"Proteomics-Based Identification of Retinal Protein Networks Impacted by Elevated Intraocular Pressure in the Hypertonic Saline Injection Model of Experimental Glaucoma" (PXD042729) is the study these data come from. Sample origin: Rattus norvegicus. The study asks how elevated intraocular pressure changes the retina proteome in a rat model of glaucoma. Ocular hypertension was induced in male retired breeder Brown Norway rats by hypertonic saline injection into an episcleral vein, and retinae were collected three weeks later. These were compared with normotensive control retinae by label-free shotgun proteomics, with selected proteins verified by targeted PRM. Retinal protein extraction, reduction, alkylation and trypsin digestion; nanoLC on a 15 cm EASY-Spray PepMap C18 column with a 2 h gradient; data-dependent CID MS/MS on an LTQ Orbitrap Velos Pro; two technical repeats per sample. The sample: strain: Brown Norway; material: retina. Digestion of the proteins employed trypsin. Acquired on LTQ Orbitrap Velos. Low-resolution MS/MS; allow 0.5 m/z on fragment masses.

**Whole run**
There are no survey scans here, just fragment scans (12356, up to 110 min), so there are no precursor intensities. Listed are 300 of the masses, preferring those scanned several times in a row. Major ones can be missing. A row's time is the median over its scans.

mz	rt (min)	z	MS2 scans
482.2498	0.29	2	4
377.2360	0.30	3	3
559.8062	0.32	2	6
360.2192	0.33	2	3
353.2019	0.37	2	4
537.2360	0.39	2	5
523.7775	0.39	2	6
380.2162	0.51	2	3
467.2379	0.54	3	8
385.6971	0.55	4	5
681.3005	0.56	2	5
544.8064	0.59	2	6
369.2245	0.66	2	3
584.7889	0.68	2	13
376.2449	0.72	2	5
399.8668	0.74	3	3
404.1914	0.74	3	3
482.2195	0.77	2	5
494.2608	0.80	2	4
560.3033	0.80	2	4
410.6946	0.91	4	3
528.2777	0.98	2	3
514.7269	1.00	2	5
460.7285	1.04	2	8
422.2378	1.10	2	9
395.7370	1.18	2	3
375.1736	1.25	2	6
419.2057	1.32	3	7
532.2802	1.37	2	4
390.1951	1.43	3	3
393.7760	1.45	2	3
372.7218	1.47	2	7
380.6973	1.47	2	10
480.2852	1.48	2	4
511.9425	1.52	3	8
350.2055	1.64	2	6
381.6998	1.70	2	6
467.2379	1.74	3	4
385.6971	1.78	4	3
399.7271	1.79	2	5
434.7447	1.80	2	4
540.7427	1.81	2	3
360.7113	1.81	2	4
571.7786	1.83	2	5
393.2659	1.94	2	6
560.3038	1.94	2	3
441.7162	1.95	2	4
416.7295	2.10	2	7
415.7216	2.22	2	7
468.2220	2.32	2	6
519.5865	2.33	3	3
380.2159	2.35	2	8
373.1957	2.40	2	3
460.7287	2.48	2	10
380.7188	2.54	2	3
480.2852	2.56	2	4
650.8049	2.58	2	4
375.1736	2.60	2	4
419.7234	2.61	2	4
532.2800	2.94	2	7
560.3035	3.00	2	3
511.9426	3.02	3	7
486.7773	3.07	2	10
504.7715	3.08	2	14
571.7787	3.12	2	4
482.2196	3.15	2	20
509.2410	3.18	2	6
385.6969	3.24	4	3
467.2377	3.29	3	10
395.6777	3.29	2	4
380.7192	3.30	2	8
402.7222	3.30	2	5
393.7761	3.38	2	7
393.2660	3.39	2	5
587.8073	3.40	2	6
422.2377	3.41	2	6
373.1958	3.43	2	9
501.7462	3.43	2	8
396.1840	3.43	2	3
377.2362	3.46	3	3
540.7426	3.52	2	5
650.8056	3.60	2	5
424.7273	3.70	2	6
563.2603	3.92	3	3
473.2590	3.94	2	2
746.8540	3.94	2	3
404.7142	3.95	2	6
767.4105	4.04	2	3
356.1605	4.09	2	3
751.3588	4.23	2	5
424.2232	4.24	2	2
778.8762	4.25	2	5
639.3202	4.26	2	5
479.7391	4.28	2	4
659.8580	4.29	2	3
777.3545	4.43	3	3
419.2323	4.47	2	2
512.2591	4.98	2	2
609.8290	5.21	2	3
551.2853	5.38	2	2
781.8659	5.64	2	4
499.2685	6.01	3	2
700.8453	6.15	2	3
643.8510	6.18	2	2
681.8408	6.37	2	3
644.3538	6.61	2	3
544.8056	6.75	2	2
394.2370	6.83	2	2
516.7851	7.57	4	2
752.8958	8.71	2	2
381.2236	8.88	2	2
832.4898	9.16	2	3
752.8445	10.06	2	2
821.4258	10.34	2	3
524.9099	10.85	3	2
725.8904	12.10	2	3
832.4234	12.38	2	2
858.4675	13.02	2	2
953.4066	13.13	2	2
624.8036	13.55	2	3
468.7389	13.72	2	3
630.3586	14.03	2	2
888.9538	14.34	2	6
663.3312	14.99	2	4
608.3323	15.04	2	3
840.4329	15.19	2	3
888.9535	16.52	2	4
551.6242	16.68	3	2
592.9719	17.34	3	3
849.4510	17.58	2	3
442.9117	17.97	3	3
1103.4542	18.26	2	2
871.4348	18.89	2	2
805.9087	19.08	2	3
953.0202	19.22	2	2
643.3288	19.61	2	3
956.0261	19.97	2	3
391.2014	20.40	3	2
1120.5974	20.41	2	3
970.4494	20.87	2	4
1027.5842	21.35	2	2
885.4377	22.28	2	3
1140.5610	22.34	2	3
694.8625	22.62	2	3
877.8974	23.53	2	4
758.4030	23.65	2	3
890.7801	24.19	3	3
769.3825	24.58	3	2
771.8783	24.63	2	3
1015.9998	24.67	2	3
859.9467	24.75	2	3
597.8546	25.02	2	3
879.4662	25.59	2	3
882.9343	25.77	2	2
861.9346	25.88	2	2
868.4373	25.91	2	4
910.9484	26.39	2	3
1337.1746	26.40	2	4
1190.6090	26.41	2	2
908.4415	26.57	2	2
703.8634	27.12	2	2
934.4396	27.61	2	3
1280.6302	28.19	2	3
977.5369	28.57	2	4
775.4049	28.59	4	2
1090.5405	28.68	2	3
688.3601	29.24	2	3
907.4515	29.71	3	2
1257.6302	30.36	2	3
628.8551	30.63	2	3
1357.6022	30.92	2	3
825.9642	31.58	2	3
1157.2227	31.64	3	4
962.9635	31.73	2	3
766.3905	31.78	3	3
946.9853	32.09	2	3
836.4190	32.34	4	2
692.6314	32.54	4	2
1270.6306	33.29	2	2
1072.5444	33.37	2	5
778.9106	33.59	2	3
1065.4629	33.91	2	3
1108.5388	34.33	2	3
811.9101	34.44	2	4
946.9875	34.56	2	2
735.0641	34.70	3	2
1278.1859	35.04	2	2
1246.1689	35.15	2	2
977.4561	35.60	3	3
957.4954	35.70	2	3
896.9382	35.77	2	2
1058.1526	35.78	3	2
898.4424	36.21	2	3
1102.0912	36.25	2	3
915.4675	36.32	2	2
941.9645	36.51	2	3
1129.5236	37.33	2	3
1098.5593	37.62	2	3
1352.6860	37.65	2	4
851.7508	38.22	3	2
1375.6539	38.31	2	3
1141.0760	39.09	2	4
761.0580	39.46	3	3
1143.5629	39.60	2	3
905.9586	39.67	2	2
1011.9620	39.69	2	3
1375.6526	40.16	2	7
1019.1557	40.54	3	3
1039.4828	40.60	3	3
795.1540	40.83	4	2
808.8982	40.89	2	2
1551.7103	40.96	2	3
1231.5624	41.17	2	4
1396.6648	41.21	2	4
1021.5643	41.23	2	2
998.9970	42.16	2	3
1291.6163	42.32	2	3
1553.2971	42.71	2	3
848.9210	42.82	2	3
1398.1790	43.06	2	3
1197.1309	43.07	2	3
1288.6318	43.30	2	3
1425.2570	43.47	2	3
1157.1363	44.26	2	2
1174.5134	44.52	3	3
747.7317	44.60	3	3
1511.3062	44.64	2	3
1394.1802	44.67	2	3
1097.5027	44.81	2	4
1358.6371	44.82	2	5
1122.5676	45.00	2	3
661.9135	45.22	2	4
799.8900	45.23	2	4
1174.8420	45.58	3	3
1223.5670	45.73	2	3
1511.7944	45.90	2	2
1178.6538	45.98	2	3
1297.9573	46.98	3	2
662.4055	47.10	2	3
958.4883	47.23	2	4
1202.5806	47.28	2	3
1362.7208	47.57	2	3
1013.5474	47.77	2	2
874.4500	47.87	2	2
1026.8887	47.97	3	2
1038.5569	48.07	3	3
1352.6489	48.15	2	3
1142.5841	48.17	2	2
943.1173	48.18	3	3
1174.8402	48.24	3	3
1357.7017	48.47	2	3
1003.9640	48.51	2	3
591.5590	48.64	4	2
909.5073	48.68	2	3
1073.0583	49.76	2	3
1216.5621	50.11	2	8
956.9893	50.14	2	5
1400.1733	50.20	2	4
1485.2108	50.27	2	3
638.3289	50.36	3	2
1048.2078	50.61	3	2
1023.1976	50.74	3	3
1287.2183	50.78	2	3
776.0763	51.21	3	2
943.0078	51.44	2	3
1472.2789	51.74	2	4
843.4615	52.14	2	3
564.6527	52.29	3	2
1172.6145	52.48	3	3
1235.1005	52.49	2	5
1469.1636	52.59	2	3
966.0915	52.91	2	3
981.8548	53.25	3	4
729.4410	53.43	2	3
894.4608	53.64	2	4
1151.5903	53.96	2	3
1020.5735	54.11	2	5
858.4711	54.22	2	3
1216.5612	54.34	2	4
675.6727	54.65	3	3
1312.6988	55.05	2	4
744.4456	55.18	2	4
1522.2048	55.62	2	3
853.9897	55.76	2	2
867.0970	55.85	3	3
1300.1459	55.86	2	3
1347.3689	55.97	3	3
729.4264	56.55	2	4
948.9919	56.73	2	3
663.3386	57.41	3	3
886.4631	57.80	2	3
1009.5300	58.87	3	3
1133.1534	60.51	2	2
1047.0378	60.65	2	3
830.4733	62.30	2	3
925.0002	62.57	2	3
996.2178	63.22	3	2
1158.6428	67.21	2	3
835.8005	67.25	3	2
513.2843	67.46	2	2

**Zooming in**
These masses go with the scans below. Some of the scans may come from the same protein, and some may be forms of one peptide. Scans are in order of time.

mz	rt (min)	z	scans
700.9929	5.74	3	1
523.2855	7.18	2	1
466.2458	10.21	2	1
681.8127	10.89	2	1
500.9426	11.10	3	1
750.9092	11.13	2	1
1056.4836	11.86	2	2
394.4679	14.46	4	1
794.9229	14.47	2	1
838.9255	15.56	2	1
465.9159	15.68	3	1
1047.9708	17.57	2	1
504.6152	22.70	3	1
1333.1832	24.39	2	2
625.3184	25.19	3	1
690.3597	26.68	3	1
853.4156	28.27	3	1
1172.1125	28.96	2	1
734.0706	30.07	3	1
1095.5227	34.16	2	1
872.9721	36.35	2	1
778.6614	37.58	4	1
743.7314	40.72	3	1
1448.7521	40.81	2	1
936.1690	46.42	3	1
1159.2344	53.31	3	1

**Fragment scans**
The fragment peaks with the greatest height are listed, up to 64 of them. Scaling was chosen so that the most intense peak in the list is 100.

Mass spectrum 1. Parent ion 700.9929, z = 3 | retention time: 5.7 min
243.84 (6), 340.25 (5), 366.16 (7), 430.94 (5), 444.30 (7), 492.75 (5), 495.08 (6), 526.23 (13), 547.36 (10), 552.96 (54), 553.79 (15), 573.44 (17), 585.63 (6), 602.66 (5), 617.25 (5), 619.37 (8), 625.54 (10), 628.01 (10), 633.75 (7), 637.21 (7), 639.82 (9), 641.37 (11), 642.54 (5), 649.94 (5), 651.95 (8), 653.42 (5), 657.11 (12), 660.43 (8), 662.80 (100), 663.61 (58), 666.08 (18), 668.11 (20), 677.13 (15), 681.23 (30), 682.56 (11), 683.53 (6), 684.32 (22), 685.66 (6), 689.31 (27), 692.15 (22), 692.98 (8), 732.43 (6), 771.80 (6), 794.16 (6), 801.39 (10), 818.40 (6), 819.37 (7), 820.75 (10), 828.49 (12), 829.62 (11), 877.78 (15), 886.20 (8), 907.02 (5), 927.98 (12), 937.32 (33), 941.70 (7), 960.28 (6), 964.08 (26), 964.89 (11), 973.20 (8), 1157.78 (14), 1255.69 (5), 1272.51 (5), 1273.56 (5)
Fragment assignments: y3 +LRR at 444.30 | y4 +E at 573.44 | y5 +S at 660.43 | y7++ +EA at 430.94 | y10++ +HRQ at 641.37 | y14++ at 828.49 | y14+++ at 552.96 | y16+++ +QD at 633.75 | y17+++ +S at 662.80 | b17++ at 964.08 | y14-H2O++ at 819.37
Interpretation: DSQDSSEAHRQEASELRR (confidence 0.99)

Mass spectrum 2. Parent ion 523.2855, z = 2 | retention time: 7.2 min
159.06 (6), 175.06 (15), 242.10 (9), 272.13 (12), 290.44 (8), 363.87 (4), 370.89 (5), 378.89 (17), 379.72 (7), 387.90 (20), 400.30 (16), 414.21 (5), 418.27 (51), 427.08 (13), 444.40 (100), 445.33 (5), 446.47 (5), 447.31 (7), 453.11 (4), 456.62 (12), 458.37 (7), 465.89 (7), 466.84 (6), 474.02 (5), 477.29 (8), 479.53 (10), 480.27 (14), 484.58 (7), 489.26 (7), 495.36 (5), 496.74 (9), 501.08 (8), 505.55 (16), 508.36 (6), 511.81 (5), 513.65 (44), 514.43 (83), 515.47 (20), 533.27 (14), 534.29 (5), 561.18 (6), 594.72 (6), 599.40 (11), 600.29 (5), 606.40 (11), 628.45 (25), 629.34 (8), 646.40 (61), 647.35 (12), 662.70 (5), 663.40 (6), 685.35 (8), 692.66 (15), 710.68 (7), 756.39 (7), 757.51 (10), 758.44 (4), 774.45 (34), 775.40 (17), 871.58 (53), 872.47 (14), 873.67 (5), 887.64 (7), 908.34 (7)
Fragment assignments: y1 +R at 175.06 | y3 +KD at 418.27 | y4 +D at 533.27 | y5 +L at 646.40 | y6 +Q at 774.45 | y6++ at 387.90 | y7 +L at 887.64 | y7++ at 444.40 | b2 +SA at 159.06 | b3 +L at 272.13 | b4 +Q at 400.30 | b6 +LD at 628.45 | b8 +KD at 871.58 | y6-NH3 at 757.51 | b5-H2O at 495.36 | b7++ or y6-H2O++ at 378.89 | precursor-H2O++ at 514.43 | y4 13C at 534.29 | b6 13C at 629.34 | y5 13C at 647.35 | y6-NH3 13C at 758.44 | y6 13C at 775.40 | b8 13C at 872.47
Interpretation: SALQLDKDR (confidence 0.99)

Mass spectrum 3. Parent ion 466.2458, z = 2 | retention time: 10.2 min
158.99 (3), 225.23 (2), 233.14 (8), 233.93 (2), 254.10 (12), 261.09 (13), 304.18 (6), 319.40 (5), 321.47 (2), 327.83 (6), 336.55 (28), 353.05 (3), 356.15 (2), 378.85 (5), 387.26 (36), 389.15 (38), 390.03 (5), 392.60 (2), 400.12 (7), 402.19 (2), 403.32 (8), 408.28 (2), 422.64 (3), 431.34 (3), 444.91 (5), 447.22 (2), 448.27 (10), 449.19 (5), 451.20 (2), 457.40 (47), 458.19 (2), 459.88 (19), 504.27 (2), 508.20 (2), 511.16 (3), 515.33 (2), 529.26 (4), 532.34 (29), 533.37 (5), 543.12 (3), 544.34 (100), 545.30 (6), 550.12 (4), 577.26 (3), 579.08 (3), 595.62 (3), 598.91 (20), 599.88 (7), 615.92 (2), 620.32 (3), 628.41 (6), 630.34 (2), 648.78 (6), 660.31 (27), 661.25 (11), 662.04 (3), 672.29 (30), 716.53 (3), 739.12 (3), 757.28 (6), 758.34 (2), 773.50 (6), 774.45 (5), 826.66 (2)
Fragment assignments: y2 +ER at 304.18 | y3 +V at 403.32 | y4 +E at 532.34 | y5 +Q at 660.31 | y6 +L at 773.50 | y6++ at 387.26 | b5 at 529.26 | b6 +V at 628.41 | b3-H2O at 254.10 | precursor-H2O++ at 457.40 | y4 13C at 533.37 | y5 13C at 661.25
Interpretation: ASLQEVER (confidence 0.99)

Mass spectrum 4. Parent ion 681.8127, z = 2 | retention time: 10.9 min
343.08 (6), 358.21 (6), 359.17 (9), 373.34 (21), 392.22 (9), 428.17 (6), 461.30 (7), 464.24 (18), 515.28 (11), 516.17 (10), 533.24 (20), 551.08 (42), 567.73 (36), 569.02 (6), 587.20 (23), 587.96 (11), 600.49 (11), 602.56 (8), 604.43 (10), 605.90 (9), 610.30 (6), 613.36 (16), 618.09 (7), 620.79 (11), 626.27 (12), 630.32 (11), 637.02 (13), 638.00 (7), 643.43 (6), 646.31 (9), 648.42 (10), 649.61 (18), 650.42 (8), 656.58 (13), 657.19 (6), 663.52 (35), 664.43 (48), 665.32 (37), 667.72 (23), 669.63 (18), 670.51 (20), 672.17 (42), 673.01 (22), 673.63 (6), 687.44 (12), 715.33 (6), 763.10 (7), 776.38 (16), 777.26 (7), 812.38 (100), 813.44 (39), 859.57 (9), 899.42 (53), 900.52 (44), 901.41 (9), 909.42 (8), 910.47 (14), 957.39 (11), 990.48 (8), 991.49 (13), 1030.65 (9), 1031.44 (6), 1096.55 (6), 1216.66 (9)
Fragment assignments: y3 +PEK at 373.34 | y6 +SGT at 618.09 | y7 +P at 715.33 | y7++ at 358.21 | y8 +P at 812.38 | y9 +S at 899.42 | y10 +M at 1030.65 | b5 at 464.24 | b6 +S at 551.08 | b7 +P at 648.42 | b11 at 990.48 | b13 +PE at 1216.66 | b6-H2O at 533.24 | b7-H2O at 630.32 | y8 13C at 813.44
Interpretation: SSASMSPPSGTPEK (confidence 0.99)

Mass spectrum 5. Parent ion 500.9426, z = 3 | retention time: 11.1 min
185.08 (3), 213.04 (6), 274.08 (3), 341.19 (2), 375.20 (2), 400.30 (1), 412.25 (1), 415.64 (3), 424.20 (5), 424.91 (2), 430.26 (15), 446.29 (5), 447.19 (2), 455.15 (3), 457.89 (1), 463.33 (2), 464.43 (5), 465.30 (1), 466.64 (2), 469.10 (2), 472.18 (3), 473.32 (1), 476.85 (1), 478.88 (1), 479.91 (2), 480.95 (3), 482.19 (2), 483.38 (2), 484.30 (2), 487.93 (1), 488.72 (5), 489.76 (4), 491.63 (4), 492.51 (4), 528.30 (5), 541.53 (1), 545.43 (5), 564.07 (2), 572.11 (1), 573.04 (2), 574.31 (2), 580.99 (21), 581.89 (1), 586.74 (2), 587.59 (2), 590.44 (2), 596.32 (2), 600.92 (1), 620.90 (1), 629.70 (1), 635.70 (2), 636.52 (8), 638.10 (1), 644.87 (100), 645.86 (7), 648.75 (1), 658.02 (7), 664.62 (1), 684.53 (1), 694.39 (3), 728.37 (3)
Fragment assignments: y4 at 446.29 | y5 +Q at 574.31 | y8++ +RET at 480.95 | y9++ +E at 545.43 | y10++ +A at 580.99 | y11++ +Q at 644.87 | y11+++ at 430.26 | y12++ +V at 694.39 | b2 +LV at 213.04 | b3 +Q at 341.19 | b8++ at 464.43 | b9++ +Q at 528.30 | a2 at 185.08
Interpretation: LVQAERETQASLR (confidence 0.99)

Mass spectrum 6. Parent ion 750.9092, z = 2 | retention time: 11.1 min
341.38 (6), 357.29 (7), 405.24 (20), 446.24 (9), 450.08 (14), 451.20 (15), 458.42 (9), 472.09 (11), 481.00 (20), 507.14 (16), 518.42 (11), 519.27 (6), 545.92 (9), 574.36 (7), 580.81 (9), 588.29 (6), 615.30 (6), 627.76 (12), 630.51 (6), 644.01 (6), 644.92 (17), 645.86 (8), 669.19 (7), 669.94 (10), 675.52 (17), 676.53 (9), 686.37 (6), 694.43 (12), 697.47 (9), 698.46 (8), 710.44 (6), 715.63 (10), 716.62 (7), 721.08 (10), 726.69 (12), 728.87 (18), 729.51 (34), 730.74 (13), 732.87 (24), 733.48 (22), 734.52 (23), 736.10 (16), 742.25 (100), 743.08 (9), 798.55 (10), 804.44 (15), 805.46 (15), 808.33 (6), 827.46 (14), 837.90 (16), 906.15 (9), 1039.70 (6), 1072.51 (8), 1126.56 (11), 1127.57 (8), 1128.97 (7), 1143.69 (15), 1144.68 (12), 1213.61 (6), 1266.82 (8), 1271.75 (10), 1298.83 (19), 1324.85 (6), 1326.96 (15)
The same neutral mass as scan 5, in a different charge state and at about the same time. Recurring here: scan 5's b3, y4, y5, y8++, y10++, y11++ and y12++.
Fragment assignments: y4 at 446.24 | y5 +Q at 574.36 | y6 +T at 675.52 | y7 +E at 804.44 | y8++ +R at 481.00 | y10++ +AE at 580.81 | y11++ +Q at 644.92 | y12++ +V at 694.43 | b3 +LVQ at 341.38 | b6 +AER at 697.47 | b10 at 1126.56 | b11 +S at 1213.61 | b12 +L at 1326.96 | y3-H2O at 357.29 | y10-NH3 at 1143.69 | y11-NH3 at 1271.75 | precursor-H2O++ at 742.25 | y6 13C at 676.53 | b10 13C at 1127.57 | y10-NH3 13C at 1144.68
Interpretation: LVQAERETQASLR (confidence 0.99)

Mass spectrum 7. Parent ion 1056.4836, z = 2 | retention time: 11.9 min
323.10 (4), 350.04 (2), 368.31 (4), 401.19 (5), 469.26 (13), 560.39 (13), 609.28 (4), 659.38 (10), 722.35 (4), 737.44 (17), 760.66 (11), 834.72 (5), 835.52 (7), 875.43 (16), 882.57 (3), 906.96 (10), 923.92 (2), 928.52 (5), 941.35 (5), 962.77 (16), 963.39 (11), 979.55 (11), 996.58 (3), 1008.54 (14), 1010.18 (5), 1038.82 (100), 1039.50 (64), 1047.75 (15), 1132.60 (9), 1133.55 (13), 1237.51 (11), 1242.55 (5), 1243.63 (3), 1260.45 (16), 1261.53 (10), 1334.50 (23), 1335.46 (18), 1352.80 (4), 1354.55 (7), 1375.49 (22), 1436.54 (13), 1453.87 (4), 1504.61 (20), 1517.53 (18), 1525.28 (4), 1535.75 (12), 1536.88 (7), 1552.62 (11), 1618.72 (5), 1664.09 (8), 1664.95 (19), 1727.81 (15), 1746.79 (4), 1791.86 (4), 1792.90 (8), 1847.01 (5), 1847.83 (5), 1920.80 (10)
Fragment assignments: y5 at 560.39 | y6 +V at 659.38 | y8 +DT at 875.43 | y10 +QE at 1132.60 | y11 +Q at 1260.45 | y12 +D at 1375.49 | y13 +E at 1504.61 | y16 +TQL at 1847.01 | y16++ at 923.92 | b6 at 737.44 | b10 at 1237.51 | b13 +DTV at 1552.62 | y11-H2O at 1242.55 | y15-H2O at 1727.81 | b3-NH3 at 350.04 | b7-NH3 at 835.52 | b8-NH3 at 963.39 | b11-H2O at 1334.50 | b12-NH3 at 1436.54 | b13-NH3 at 1535.75 | b15-H2O at 1791.86 | b15-NH3 at 1792.90 | b17-NH3 at 1920.80 | precursor-H2O++ at 1047.75 | y11 13C at 1261.53 | b11-H2O 13C at 1335.46 | b13-NH3 13C at 1536.88 | y16 13C at 1847.83
Interpretation: QHTQLEDQQEDTVQEGAR (confidence 0.99)

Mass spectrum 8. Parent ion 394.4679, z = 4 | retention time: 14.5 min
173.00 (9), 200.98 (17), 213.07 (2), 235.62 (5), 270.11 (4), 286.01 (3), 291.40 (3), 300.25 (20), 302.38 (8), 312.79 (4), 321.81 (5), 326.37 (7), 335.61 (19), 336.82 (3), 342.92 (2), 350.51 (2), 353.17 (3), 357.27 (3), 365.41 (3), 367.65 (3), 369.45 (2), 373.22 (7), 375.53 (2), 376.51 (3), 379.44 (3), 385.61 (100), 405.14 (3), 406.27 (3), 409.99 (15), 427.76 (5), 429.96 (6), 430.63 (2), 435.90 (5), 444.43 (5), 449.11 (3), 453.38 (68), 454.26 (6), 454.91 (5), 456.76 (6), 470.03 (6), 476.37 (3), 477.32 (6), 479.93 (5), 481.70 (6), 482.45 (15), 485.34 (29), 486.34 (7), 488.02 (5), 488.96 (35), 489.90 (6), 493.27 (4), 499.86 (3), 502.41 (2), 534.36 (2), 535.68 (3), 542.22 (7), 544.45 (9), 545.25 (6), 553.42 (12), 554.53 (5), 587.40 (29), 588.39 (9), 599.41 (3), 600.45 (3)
Fragment assignments: y7++ at 409.99 | y8++ +S at 453.38 | y9++ +A at 488.96 | y10++ +E at 553.42 | b2 +LR at 270.11 | b5 +AEE at 599.41 | b5++ at 300.25 | b6++ +A at 335.61 | y10-H2O++ at 544.45
Interpretation: LRAEEASLRDSLSK (confidence 0.99)

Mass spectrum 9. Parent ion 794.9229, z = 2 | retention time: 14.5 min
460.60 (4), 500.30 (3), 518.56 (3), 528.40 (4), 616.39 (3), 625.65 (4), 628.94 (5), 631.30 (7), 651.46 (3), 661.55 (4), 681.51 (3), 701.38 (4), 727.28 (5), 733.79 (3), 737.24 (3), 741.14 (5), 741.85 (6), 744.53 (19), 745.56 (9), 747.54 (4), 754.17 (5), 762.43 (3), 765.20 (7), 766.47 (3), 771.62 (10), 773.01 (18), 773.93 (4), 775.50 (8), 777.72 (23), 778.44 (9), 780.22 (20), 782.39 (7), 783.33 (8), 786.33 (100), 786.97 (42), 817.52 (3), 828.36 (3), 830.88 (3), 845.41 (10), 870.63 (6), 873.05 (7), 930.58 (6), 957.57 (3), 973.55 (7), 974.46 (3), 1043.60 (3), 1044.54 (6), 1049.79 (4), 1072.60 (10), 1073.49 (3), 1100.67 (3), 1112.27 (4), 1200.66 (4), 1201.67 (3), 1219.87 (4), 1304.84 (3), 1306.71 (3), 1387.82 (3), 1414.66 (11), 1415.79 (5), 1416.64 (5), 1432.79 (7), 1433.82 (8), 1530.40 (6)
Fragment assignments: y5 at 616.39 | y6 +Q at 744.53 | y8 +GE at 930.58 | y9 +L at 1043.60 | y12 +SSS at 1304.84 | y13 +Q at 1432.79 | b8 at 845.41 | b9 +Q at 973.55 | b10 +V at 1072.60 | b13 +QTL at 1414.66 | y4-NH3 at 500.30 | b5-H2O at 528.40 | b8-NH3 at 828.36 | a6 at 631.30 | precursor-H2O++ at 786.33 | y6 13C at 745.56 | b9 13C at 974.46 | b10 13C at 1073.49 | y13 13C at 1433.82
Interpretation: RQSSSLGEQVQTLR (confidence 0.99)

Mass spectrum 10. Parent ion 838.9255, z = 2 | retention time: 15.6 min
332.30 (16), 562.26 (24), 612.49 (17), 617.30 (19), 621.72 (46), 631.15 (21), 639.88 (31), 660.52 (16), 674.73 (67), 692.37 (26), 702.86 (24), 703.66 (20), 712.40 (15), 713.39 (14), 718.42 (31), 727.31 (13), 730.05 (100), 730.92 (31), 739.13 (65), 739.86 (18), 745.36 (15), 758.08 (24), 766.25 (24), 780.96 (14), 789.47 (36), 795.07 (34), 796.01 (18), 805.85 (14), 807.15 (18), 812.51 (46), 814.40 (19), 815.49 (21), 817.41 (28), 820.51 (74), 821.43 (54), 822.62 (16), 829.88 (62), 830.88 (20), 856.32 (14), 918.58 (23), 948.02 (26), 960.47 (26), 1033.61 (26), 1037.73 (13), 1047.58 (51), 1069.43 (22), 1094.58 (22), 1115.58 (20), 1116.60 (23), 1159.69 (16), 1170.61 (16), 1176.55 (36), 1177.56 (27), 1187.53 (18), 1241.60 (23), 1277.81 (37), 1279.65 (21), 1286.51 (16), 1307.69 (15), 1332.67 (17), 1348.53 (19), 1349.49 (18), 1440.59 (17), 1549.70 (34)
Fragment assignments: y5 at 562.26 | y6 +R at 718.42 | y8 +EL at 960.47 | y9 +S at 1047.58 | y10 +E at 1176.55 | y11 +T at 1277.81 | y12 +A at 1348.53 | y12++ at 674.73 | y13++ +Q at 739.13 | b10 at 1115.58 | y7-NH3 at 814.40 | y10-NH3 at 1159.69 | b6-H2O at 612.49 | precursor-H2O++ at 829.88 | y10 13C at 1177.56 | y12 13C at 1349.49
Interpretation: SLQATESELRASQEK (confidence 0.99)

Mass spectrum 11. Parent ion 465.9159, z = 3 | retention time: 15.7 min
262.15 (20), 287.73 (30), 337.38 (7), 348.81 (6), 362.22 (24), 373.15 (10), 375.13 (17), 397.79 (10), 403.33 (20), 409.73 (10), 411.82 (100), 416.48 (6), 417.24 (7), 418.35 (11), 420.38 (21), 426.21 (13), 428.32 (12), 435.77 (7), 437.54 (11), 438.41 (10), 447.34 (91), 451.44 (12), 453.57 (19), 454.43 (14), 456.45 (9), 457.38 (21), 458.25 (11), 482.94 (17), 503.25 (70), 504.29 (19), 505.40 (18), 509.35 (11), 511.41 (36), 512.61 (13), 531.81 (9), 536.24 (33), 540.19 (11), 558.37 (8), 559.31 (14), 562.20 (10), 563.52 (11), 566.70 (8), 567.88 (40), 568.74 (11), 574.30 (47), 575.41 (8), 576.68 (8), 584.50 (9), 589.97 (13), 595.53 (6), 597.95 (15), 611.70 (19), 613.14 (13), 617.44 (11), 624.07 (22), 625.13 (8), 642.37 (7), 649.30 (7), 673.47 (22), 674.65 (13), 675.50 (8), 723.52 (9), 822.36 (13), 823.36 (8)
Fragment assignments: y2 +SR at 262.15 | y3 +L at 375.13 | y4 +Q at 503.25 | y5 +A at 574.30 | y6 +V at 673.47 | y6++ at 337.38 | b6++ at 362.22 | b7 +V at 822.36 | b7++ at 411.82 | b8++ +A at 447.34 | b9++ +Q at 511.41 | b10++ +L at 567.88 | y4 13C at 504.29 | y5 13C at 575.41 | y6 13C at 674.65 | b7 13C at 823.36
Interpretation: SHLQEQVAQLSR (confidence 0.99)

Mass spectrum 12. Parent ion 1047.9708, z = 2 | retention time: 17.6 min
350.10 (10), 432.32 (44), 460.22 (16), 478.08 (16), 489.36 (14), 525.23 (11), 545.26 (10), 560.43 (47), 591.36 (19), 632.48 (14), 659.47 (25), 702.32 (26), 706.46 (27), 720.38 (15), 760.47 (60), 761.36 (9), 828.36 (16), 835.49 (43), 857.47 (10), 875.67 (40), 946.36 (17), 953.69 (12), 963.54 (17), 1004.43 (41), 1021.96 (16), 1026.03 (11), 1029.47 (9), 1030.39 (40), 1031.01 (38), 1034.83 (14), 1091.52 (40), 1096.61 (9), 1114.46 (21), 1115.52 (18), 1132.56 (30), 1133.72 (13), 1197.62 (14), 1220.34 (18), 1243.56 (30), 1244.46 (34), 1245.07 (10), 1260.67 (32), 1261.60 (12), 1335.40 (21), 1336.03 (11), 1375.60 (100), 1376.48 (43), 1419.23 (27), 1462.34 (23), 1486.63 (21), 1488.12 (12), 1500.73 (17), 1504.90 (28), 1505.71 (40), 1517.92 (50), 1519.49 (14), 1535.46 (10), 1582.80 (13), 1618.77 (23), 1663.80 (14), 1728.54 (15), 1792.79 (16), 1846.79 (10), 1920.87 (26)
Compared with scan 7, the neutral mass is about 17.03 Da lighter. The peaks in common include scan 7's y5, y6, y8, y10, y11, y12 and y16. Moved by the same mass: that scan's b6 to 720.38.
Fragment assignments: y4 at 432.32 | y5 +Q at 560.43 | y6 +V at 659.47 | y7 +T at 760.47 | y8 +D at 875.67 | y9 +E at 1004.43 | y10 +Q at 1132.56 | y11 +Q at 1260.67 | y12 +D at 1375.60 | y16 at 1846.79 | b3 +(pyro)-QHT at 350.10 | b5 +QL at 591.36 | b6 +E at 720.38 | b7 +D at 835.49 | b8 +Q at 963.54 | b9 +Q at 1091.52 | b14 at 1663.80 | b15 +E at 1792.79 | b17 +GA at 1920.87 | y8-H2O at 857.47 | y11-NH3 at 1243.56 | y13-H2O at 1486.63 | b4-H2O at 460.22 | b6-H2O at 702.32 | b8-NH3 at 946.36 | y7 13C at 761.36 | y10 13C at 1133.72 | y11 13C at 1261.60 | y12 13C at 1376.48
Interpretation: (pyro)-QHTQLEDQQEDTVQEGAR (confidence 0.99)

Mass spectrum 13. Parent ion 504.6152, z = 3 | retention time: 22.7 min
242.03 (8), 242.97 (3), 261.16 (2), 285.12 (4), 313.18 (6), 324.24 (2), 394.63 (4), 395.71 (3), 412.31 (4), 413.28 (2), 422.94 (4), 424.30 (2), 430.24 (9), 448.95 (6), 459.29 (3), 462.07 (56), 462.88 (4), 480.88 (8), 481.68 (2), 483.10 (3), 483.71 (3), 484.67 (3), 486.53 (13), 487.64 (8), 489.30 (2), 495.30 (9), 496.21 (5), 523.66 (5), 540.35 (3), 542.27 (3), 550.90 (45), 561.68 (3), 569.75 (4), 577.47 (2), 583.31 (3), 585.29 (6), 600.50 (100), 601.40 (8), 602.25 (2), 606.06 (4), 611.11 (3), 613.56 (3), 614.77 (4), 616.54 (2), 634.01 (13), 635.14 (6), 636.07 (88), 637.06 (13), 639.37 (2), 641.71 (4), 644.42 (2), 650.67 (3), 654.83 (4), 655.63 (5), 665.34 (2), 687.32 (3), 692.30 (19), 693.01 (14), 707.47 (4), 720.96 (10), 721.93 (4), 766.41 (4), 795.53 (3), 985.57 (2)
Fragment assignments: y8++ at 430.24 | y9++ +L at 486.53 | y10++ +Q at 550.90 | y11++ +V at 600.50 | y12++ +A at 636.07 | y13++ +L at 692.30 | y13+++ at 462.07 | y14++ +G at 720.96 | b3 +AGL at 242.03 | b4 +A at 313.18 | b5 +V at 412.31 | b6 +Q at 540.35 | b9 +LAA at 795.53
Interpretation: AGLAVQLAAAEREGR (confidence 0.99)

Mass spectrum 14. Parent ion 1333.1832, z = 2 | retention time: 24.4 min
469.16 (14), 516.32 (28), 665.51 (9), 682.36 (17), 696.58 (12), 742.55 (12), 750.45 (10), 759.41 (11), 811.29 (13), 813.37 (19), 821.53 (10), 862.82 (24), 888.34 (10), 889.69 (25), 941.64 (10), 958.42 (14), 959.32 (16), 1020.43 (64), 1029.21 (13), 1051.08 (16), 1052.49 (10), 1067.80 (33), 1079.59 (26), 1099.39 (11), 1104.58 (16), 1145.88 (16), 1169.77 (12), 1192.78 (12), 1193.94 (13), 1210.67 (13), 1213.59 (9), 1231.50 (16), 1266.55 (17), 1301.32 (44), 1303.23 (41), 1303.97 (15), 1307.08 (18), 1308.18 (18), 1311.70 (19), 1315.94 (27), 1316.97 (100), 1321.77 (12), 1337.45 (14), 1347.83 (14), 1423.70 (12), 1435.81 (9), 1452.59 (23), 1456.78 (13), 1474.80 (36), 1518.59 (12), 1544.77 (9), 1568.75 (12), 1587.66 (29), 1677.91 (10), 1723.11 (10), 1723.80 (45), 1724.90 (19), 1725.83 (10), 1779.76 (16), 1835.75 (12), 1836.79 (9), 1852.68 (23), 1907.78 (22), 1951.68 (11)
Fragment assignments: y4 at 516.32 | y6 +KD at 759.41 | y7 +E at 888.34 | y10 +QNT at 1231.50 | y14 at 1723.80 | y15 +E at 1852.68 | y16 +V at 1951.68 | y17++ +S at 1020.43 | b8 at 813.37 | b10 +EH at 1079.59 | b11 +L at 1192.78 | y10-H2O at 1213.59 | y13-H2O at 1568.75 | y15-NH3 at 1835.75 | y18-H2O++ at 1067.80 | b14-H2O at 1544.77 | y14 13C at 1724.90 | y15-NH3 13C at 1836.79
Interpretation: VTELALSVEHLQNQNTEKDQVNR (confidence 0.90)

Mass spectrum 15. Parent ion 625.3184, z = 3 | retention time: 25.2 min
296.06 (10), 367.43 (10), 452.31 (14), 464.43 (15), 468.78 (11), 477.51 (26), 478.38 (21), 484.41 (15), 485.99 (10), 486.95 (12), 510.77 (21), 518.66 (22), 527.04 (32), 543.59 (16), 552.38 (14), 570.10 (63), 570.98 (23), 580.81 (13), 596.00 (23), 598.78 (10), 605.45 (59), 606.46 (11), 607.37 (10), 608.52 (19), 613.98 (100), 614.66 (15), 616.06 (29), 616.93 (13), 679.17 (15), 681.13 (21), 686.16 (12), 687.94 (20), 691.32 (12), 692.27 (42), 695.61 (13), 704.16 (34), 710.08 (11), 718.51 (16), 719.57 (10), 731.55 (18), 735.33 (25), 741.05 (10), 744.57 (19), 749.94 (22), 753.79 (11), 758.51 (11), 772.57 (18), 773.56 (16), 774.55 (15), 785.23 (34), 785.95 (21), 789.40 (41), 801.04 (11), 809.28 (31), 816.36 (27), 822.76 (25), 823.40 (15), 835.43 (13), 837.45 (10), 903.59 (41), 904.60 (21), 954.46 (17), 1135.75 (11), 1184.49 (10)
Fragment assignments: y5 at 605.45 | y6 +L at 718.51 | y7 +A at 789.40 | y8 +N at 903.59 | y8++ at 452.31 | y10++ +TV at 552.38 | y14++ at 809.28 | b12++ at 686.16 | b10-H2O++ at 570.10 | b14-H2O++ at 785.23 | b9++ or y10-H2O++ at 543.59 | y5 13C at 606.46 | y8 13C at 904.60
Interpretation: QEQDRNTVNALTSELR (confidence 0.99)

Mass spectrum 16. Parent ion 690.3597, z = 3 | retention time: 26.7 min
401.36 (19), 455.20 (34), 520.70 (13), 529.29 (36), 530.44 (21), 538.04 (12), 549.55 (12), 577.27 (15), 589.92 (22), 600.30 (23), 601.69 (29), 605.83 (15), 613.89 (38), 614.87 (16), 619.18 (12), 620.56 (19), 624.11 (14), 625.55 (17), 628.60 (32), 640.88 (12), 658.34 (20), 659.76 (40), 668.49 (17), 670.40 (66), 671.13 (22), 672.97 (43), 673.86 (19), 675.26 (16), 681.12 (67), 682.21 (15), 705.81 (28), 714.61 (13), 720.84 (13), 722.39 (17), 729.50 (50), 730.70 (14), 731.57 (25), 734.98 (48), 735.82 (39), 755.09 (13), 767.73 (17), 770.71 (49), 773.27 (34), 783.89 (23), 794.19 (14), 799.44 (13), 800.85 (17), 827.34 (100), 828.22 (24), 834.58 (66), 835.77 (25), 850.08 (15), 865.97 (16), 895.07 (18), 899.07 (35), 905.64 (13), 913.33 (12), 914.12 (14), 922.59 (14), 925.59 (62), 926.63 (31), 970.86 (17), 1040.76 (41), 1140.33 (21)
Fragment assignments: y3 +EPR at 401.36 | y4 +Q at 529.29 | y5 +A at 600.30 | y6 +E at 729.50 | b9 at 1040.76 | b10++ +G at 549.55 | b11++ +E at 613.89 | b12++ +L at 670.40 | b13++ +E at 734.98 | b14++ +A at 770.71 | b15++ +Q at 834.58 | b16++ +E at 899.07 | b8-NH3 at 922.59 | y6 13C at 730.70
Interpretation: LEQAVRLETGELEAQEPR isolated at M+1 (confidence 0.80); else LEQAVRLETGELEAQEPR(cit) (confidence 0.05)

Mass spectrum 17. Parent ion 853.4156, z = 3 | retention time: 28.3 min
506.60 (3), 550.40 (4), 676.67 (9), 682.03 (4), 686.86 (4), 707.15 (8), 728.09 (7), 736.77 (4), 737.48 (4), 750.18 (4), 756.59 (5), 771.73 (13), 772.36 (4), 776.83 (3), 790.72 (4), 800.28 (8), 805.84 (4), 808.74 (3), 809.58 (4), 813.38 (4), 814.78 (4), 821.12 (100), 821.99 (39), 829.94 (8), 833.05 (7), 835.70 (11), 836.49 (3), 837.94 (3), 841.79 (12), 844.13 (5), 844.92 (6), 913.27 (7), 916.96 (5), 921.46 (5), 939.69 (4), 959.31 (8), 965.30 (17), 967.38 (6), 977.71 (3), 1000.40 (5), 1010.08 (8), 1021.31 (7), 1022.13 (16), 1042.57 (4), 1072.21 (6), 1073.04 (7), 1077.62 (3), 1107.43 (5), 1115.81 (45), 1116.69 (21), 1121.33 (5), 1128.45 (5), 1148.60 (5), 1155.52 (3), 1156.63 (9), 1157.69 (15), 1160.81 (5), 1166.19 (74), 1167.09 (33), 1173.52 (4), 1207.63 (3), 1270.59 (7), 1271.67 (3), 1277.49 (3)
Fragment assignments: y16++ at 921.46 | y17++ +S at 965.30 | y19++ +TL at 1072.21 | y20++ +S at 1115.81 | y21++ +T at 1166.19 | b11 at 1157.69 | b15-H2O++ at 800.28
Interpretation: VQTSTLSQQLAEMEAERDHAASR (confidence 0.99)

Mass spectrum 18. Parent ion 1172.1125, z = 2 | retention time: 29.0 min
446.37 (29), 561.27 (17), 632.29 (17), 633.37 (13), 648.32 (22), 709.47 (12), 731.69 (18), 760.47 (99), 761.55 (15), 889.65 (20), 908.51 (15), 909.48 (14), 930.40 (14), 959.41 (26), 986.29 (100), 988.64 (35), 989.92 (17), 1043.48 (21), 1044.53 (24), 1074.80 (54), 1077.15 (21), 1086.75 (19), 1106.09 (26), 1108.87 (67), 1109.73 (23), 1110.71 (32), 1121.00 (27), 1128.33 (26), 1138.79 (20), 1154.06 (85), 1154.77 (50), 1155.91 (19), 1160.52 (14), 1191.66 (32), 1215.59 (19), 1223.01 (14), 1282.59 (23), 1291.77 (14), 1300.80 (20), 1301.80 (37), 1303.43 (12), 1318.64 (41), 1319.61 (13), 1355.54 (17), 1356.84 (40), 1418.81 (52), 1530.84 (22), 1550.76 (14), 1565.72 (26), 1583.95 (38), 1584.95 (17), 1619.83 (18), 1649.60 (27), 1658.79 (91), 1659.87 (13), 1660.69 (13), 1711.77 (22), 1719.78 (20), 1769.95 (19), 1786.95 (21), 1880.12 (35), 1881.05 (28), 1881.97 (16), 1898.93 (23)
Fragment assignments: y4 at 446.37 | y5 +D at 561.27 | y6 +A at 632.29 | y7 +K at 760.47 | y9 +LD at 988.64 | y12 +QSD at 1318.64 | y13++ +V at 709.47 | y15 +LQ at 1658.79 | y16 +Q at 1786.95 | y18++ +LA at 986.29 | b12 at 1355.54 | b14 +LD at 1583.95 | b15 +K at 1711.77 | y12-H2O at 1300.80 | y16-NH3 at 1769.95 | b8-H2O at 908.51 | b14-H2O at 1565.72 | b17-H2O at 1880.12 | y7 13C at 761.55 | y12 13C at 1319.61 | b14 13C at 1584.95 | y15 13C at 1659.87
Interpretation: EKDLAQLQVQSDLDKADLSAR (confidence 0.99)

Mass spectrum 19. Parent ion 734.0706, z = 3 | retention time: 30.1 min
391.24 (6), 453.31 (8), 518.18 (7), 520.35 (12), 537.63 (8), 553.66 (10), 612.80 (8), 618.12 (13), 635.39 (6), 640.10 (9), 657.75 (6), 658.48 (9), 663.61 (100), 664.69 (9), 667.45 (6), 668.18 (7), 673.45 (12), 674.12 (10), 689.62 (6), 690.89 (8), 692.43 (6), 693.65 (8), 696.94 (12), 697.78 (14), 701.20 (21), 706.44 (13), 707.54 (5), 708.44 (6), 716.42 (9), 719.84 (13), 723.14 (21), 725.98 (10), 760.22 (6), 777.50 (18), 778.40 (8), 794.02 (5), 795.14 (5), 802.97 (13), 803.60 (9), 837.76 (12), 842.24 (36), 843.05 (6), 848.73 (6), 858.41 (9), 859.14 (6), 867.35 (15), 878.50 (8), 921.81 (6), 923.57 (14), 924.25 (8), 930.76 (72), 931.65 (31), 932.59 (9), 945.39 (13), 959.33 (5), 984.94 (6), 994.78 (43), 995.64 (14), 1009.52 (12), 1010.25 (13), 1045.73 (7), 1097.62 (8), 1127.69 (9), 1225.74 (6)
Fragment assignments: y8 at 945.39 | y14++ at 794.02 | y15++ +S at 837.76 | y17++ +GE at 930.76 | y18++ +K at 994.78 | y18+++ at 663.61 | b11 at 1127.69 | b13++ +KQ at 692.43 | b7 or y19+++ at 701.20
Interpretation: VLKGESSLEALKQELQGSQR (confidence 0.90)

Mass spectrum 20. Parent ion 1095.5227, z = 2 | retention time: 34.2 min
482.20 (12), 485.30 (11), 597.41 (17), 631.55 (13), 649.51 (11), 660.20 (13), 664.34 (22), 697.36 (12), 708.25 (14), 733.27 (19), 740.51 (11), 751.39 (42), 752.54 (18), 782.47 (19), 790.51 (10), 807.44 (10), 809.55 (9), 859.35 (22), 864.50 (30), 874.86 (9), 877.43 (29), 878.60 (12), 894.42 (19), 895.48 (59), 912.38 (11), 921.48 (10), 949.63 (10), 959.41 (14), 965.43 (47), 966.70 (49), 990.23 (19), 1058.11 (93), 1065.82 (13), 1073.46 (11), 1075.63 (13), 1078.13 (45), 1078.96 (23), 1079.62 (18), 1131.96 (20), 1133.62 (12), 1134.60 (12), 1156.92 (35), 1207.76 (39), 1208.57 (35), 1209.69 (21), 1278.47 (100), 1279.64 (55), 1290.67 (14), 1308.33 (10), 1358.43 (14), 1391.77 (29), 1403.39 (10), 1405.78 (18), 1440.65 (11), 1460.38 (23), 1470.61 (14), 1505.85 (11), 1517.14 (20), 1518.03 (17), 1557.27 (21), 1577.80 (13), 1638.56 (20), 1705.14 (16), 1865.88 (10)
Fragment assignments: y5 at 664.34 | y6 +S at 751.39 | y7 +L at 864.50 | y8 +T at 965.43 | y10 +NQ at 1207.76 | y11 +A at 1278.47 | y12 +L at 1391.77 | y13 +N at 1505.85 | b8 at 912.38 | b5-NH3 at 597.41 | b7-NH3 at 782.47 | b8-H2O at 894.42 | b8-NH3 at 895.48 | b10-H2O at 1079.62 | b17-H2O at 1865.88 | y6 13C at 752.54 | y10 13C at 1208.57 | y11 13C at 1279.64
Interpretation: EQLDQANLANQTLSEDIC(cam)K (confidence 0.99)

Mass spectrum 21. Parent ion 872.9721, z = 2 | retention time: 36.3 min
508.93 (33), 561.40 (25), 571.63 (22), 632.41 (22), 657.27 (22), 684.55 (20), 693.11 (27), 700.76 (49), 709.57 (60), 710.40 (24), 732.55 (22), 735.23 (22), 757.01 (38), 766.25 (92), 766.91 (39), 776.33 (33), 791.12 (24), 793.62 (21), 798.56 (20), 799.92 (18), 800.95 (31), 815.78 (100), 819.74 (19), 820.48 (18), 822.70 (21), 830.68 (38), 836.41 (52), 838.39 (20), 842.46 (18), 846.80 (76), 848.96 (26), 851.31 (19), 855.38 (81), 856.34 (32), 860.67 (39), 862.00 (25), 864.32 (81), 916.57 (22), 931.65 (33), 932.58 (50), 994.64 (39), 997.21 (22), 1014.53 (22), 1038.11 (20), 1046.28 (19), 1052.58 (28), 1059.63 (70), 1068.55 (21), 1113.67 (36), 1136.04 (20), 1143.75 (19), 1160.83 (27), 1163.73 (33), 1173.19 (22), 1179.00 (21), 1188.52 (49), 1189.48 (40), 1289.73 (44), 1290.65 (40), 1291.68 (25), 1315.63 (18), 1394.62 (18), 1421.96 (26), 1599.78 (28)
Fragment assignments: y5 at 561.40 | y6 +A at 632.41 | y8 +EV at 860.67 | y9 +A at 931.65 | y10 +K at 1059.63 | y11 +E at 1188.52 | y12 +T at 1289.73 | y13++ +Q at 709.57 | y14++ +L at 766.25 | y15++ +V at 815.78 | b9 at 1014.53 | b10 +V at 1113.67 | b13++ +AEA at 693.11 | y8-H2O at 842.46 | precursor-H2O++ at 864.32 | y11 13C at 1189.48 | y12 13C at 1290.65
Interpretation: DVLQTEKAEVAEALTK (confidence 0.99)

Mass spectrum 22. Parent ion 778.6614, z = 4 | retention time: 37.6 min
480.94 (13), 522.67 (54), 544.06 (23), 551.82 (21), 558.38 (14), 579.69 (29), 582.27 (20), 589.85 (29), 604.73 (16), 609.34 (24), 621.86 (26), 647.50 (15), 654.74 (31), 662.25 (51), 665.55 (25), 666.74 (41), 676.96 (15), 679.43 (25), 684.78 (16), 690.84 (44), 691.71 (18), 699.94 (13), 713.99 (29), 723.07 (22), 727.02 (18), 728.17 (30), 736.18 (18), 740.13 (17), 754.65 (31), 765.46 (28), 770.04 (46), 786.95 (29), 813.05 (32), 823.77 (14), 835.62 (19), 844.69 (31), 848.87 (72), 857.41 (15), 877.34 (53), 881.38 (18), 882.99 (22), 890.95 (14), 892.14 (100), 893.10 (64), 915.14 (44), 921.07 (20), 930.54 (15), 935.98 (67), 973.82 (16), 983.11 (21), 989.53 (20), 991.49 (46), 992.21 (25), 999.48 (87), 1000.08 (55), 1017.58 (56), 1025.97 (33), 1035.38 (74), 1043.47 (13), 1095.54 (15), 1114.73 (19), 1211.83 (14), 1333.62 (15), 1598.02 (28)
Fragment assignments: y11++ at 662.25 | y14++ +SLT at 813.05 | y15++ +A at 848.87 | y16++ +S at 892.14 | y17++ +S at 935.98 | y18++ +Q at 999.48 | y18+++ at 666.74 | y19++ +A at 1035.38 | y20+++ +L at 728.17 | b9 at 930.54 | b10 +L at 1043.47 | b10++ at 522.67 | b11 +A at 1114.73 | b12++ +Q at 621.86 | b13++ +S at 665.55 | b17++ at 844.69 | y16-H2O++ at 882.99 | b14-H2O++ at 699.94 | b17-H2O++ at 835.62
Interpretation: SKVQSLTDALAQSSASLTSSQDKNLYLQK (confidence 0.90)

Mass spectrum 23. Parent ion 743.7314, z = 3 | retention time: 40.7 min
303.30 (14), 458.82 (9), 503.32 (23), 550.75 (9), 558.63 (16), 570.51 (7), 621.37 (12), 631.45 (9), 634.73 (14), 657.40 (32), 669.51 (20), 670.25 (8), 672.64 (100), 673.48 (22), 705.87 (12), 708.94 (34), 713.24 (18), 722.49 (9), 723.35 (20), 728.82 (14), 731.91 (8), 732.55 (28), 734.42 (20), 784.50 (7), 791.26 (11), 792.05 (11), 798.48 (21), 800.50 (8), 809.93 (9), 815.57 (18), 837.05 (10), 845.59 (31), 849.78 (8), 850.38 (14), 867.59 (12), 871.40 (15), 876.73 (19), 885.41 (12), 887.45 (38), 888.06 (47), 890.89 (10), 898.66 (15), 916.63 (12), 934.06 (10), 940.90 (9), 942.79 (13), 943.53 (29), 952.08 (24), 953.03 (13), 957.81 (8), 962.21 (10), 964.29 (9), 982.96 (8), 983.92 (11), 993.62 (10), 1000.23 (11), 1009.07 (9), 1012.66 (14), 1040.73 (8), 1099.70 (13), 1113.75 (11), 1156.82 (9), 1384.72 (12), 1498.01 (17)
Fragment assignments: y3 +AGR at 303.30 | y5 +AE at 503.32 | y6 +K at 631.45 | y7 +T at 732.55 | y8 +L at 845.59 | y9 +A at 916.63 | y9++ at 458.82 | y16++ at 837.05 | y17++ +T at 887.45 | b10 at 1113.75 | b12++ +AE at 657.40 | b13 +A at 1384.72 | b14 +L at 1498.01 | b18++ at 964.29 | y9-H2O at 898.66 | y11-NH3 at 1099.70 | y18-H2O++ at 942.79 | b8-H2O at 867.59 | b16-H2O+++ at 570.51 | y19+++ or y13++ at 672.64
Interpretation: DVLQTEKAEVAEALTKAEAGR (confidence 0.99)

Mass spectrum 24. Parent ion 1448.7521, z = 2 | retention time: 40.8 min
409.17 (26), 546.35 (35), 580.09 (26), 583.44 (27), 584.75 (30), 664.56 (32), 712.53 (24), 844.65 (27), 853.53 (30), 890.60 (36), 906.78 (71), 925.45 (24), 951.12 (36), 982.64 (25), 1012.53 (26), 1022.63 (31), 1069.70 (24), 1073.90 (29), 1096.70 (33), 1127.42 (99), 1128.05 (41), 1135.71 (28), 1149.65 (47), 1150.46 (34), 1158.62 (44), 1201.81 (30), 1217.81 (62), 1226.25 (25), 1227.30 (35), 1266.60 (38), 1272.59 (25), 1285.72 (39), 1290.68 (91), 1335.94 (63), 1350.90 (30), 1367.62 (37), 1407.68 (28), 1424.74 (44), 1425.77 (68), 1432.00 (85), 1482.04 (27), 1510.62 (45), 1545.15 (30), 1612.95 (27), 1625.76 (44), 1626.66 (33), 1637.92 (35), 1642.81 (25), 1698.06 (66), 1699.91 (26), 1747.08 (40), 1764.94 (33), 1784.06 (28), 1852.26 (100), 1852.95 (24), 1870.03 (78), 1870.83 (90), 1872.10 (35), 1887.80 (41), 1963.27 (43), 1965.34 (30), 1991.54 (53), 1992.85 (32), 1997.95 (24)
Fragment assignments: y5 at 664.56 | y7 +KN at 906.78 | y9 +QD at 1149.65 | y12 +TSS at 1424.74 | y17 at 1870.03 | y18 +Q at 1997.95 | y21++ +ALA at 1127.42 | b12 at 1201.81 | b13 +A at 1272.59 | y12-NH3 at 1407.68 | y17-NH3 at 1852.95 | y23-H2O++ at 1226.25 | b11-H2O at 1096.70 | b17-H2O at 1642.81 | y9 13C at 1150.46
Interpretation: VQSLTDALAQSSASLTSSQDKNLYLQK (confidence 0.90)

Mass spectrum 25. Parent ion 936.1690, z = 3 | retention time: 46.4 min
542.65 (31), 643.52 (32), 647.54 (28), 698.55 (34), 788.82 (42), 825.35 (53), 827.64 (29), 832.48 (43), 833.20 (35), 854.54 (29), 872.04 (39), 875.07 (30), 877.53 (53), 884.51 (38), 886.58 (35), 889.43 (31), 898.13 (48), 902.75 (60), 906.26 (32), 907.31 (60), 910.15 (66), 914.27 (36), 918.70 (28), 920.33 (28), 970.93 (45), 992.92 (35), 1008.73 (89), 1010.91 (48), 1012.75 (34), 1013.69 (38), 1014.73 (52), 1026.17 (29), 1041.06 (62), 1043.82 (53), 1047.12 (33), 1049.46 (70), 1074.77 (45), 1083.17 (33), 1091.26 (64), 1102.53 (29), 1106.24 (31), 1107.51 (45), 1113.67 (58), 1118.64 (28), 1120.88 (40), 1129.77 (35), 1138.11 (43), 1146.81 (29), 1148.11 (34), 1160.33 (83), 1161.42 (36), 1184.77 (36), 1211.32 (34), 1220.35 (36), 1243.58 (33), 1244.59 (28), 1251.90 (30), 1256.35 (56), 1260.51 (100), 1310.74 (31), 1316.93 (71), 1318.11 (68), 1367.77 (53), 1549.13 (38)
Fragment assignments: y5 at 643.52 | y7 +QL at 884.51 | y8 +Q at 1012.75 | y11 +GQL at 1310.74 | y16++ at 920.33 | y18++ +LQ at 1041.06 | b13 at 1367.77 | b17++ at 898.13 | b19++ +QQ at 1026.17 | b21++ +LQ at 1146.81 | b23++ +QV at 1260.51 | b24++ +L at 1316.93
Interpretation: GELANLELQRGDAEGQLQQLQQVLR (confidence 0.99)

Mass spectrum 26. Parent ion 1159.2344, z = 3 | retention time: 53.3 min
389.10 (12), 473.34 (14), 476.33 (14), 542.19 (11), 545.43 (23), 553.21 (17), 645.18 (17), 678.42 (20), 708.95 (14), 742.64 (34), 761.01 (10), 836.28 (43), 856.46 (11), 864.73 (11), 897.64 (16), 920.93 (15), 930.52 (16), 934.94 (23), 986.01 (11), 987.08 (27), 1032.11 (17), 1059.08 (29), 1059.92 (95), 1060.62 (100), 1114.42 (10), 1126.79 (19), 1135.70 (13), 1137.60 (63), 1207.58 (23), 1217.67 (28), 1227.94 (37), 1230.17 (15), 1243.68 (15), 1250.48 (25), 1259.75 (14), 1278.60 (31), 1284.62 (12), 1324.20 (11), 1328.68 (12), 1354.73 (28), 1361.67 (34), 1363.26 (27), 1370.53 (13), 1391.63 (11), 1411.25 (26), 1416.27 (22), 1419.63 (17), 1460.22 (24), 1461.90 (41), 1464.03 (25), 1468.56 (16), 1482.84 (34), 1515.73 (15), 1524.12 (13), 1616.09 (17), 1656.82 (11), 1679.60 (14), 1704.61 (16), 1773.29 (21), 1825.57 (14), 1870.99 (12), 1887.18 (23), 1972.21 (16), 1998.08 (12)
Against scan 20, the neutral mass is about 1285.65 Da heavier. The peaks in common include scan 20's y10, y11 and y12.
Fragment assignments: y10 at 1207.58 | y11 +A at 1278.60 | y12 +L at 1391.63 | y21++ at 1230.17 | y26++ at 1524.12 | y28++ +LA at 1616.09 | b15 at 1656.82 | b18++ +DQA at 986.01 | b25++ at 1363.26
Interpretation: SASLAQVNDMLREQLDQANLANQTLSEDIC(cam)K (confidence 0.90)

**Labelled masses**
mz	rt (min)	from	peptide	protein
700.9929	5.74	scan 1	DSQDSSEAHRQEASELRR	Crocc
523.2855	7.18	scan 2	SALQLDKDR	Crocc
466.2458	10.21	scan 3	ASLQEVER	Crocc
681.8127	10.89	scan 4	SSASMSPPSGTPEK	Crocc
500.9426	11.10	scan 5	LVQAERETQASLR	Crocc
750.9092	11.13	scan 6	LVQAERETQASLR	Crocc
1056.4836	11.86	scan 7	QHTQLEDQQEDTVQEGAR	Crocc
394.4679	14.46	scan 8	LRAEEASLRDSLSK	Crocc
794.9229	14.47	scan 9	RQSSSLGEQVQTLR	Crocc
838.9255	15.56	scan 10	SLQATESELRASQEK	Crocc
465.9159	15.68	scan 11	SHLQEQVAQLSR	Crocc
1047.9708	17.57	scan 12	(pyro)-QHTQLEDQQEDTVQEGAR	Crocc
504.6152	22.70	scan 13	AGLAVQLAAAEREGR	Crocc
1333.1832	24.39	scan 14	VTELALSVEHLQNQNTEKDQVNR	Crocc
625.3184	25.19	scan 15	QEQDRNTVNALTSELR	Crocc
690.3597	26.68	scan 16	LEQAVRLETGELEAQEPR isolated at M+1 (modification uncertain)	Crocc
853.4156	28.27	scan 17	VQTSTLSQQLAEMEAERDHAASR	Crocc
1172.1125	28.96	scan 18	EKDLAQLQVQSDLDKADLSAR	Crocc
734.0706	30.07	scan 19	VLKGESSLEALKQELQGSQR	Crocc
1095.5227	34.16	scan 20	EQLDQANLANQTLSEDIC(cam)K	Crocc
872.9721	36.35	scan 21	DVLQTEKAEVAEALTK	Crocc
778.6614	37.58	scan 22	SKVQSLTDALAQSSASLTSSQDKNLYLQK	Crocc
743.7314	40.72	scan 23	DVLQTEKAEVAEALTKAEAGR	Crocc
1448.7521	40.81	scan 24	VQSLTDALAQSSASLTSSQDKNLYLQK	Crocc
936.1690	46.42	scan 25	GELANLELQRGDAEGQLQQLQQVLR	Crocc
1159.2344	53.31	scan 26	SASLAQVNDMLREQLDQANLANQTLSEDIC(cam)K	Crocc

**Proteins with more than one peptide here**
- Scans 1, 2, 3, 4, 5, 6, 7, 8, 9, 10, 11, 12, 13, 14, 15, 16, 17, 18, 19, 20, 21, 22, 23, 24, 25 and 26: 24 peptides of Ciliary rootlet coiled-coil, rootletin (Crocc, A0A8I5ZM97). These scans cover residues 120-137, 231-261, 380-423, 641-658, 699-719, 729-742, 832-843, 881-895, 975-987, 1105-1120, 1188-1205, 1268-1275, 1333-1352, 1524-1546, 1602-1616, 1720-1748, 1776-1814, 1861-1869 and 1973-1986 of its 1986 residues.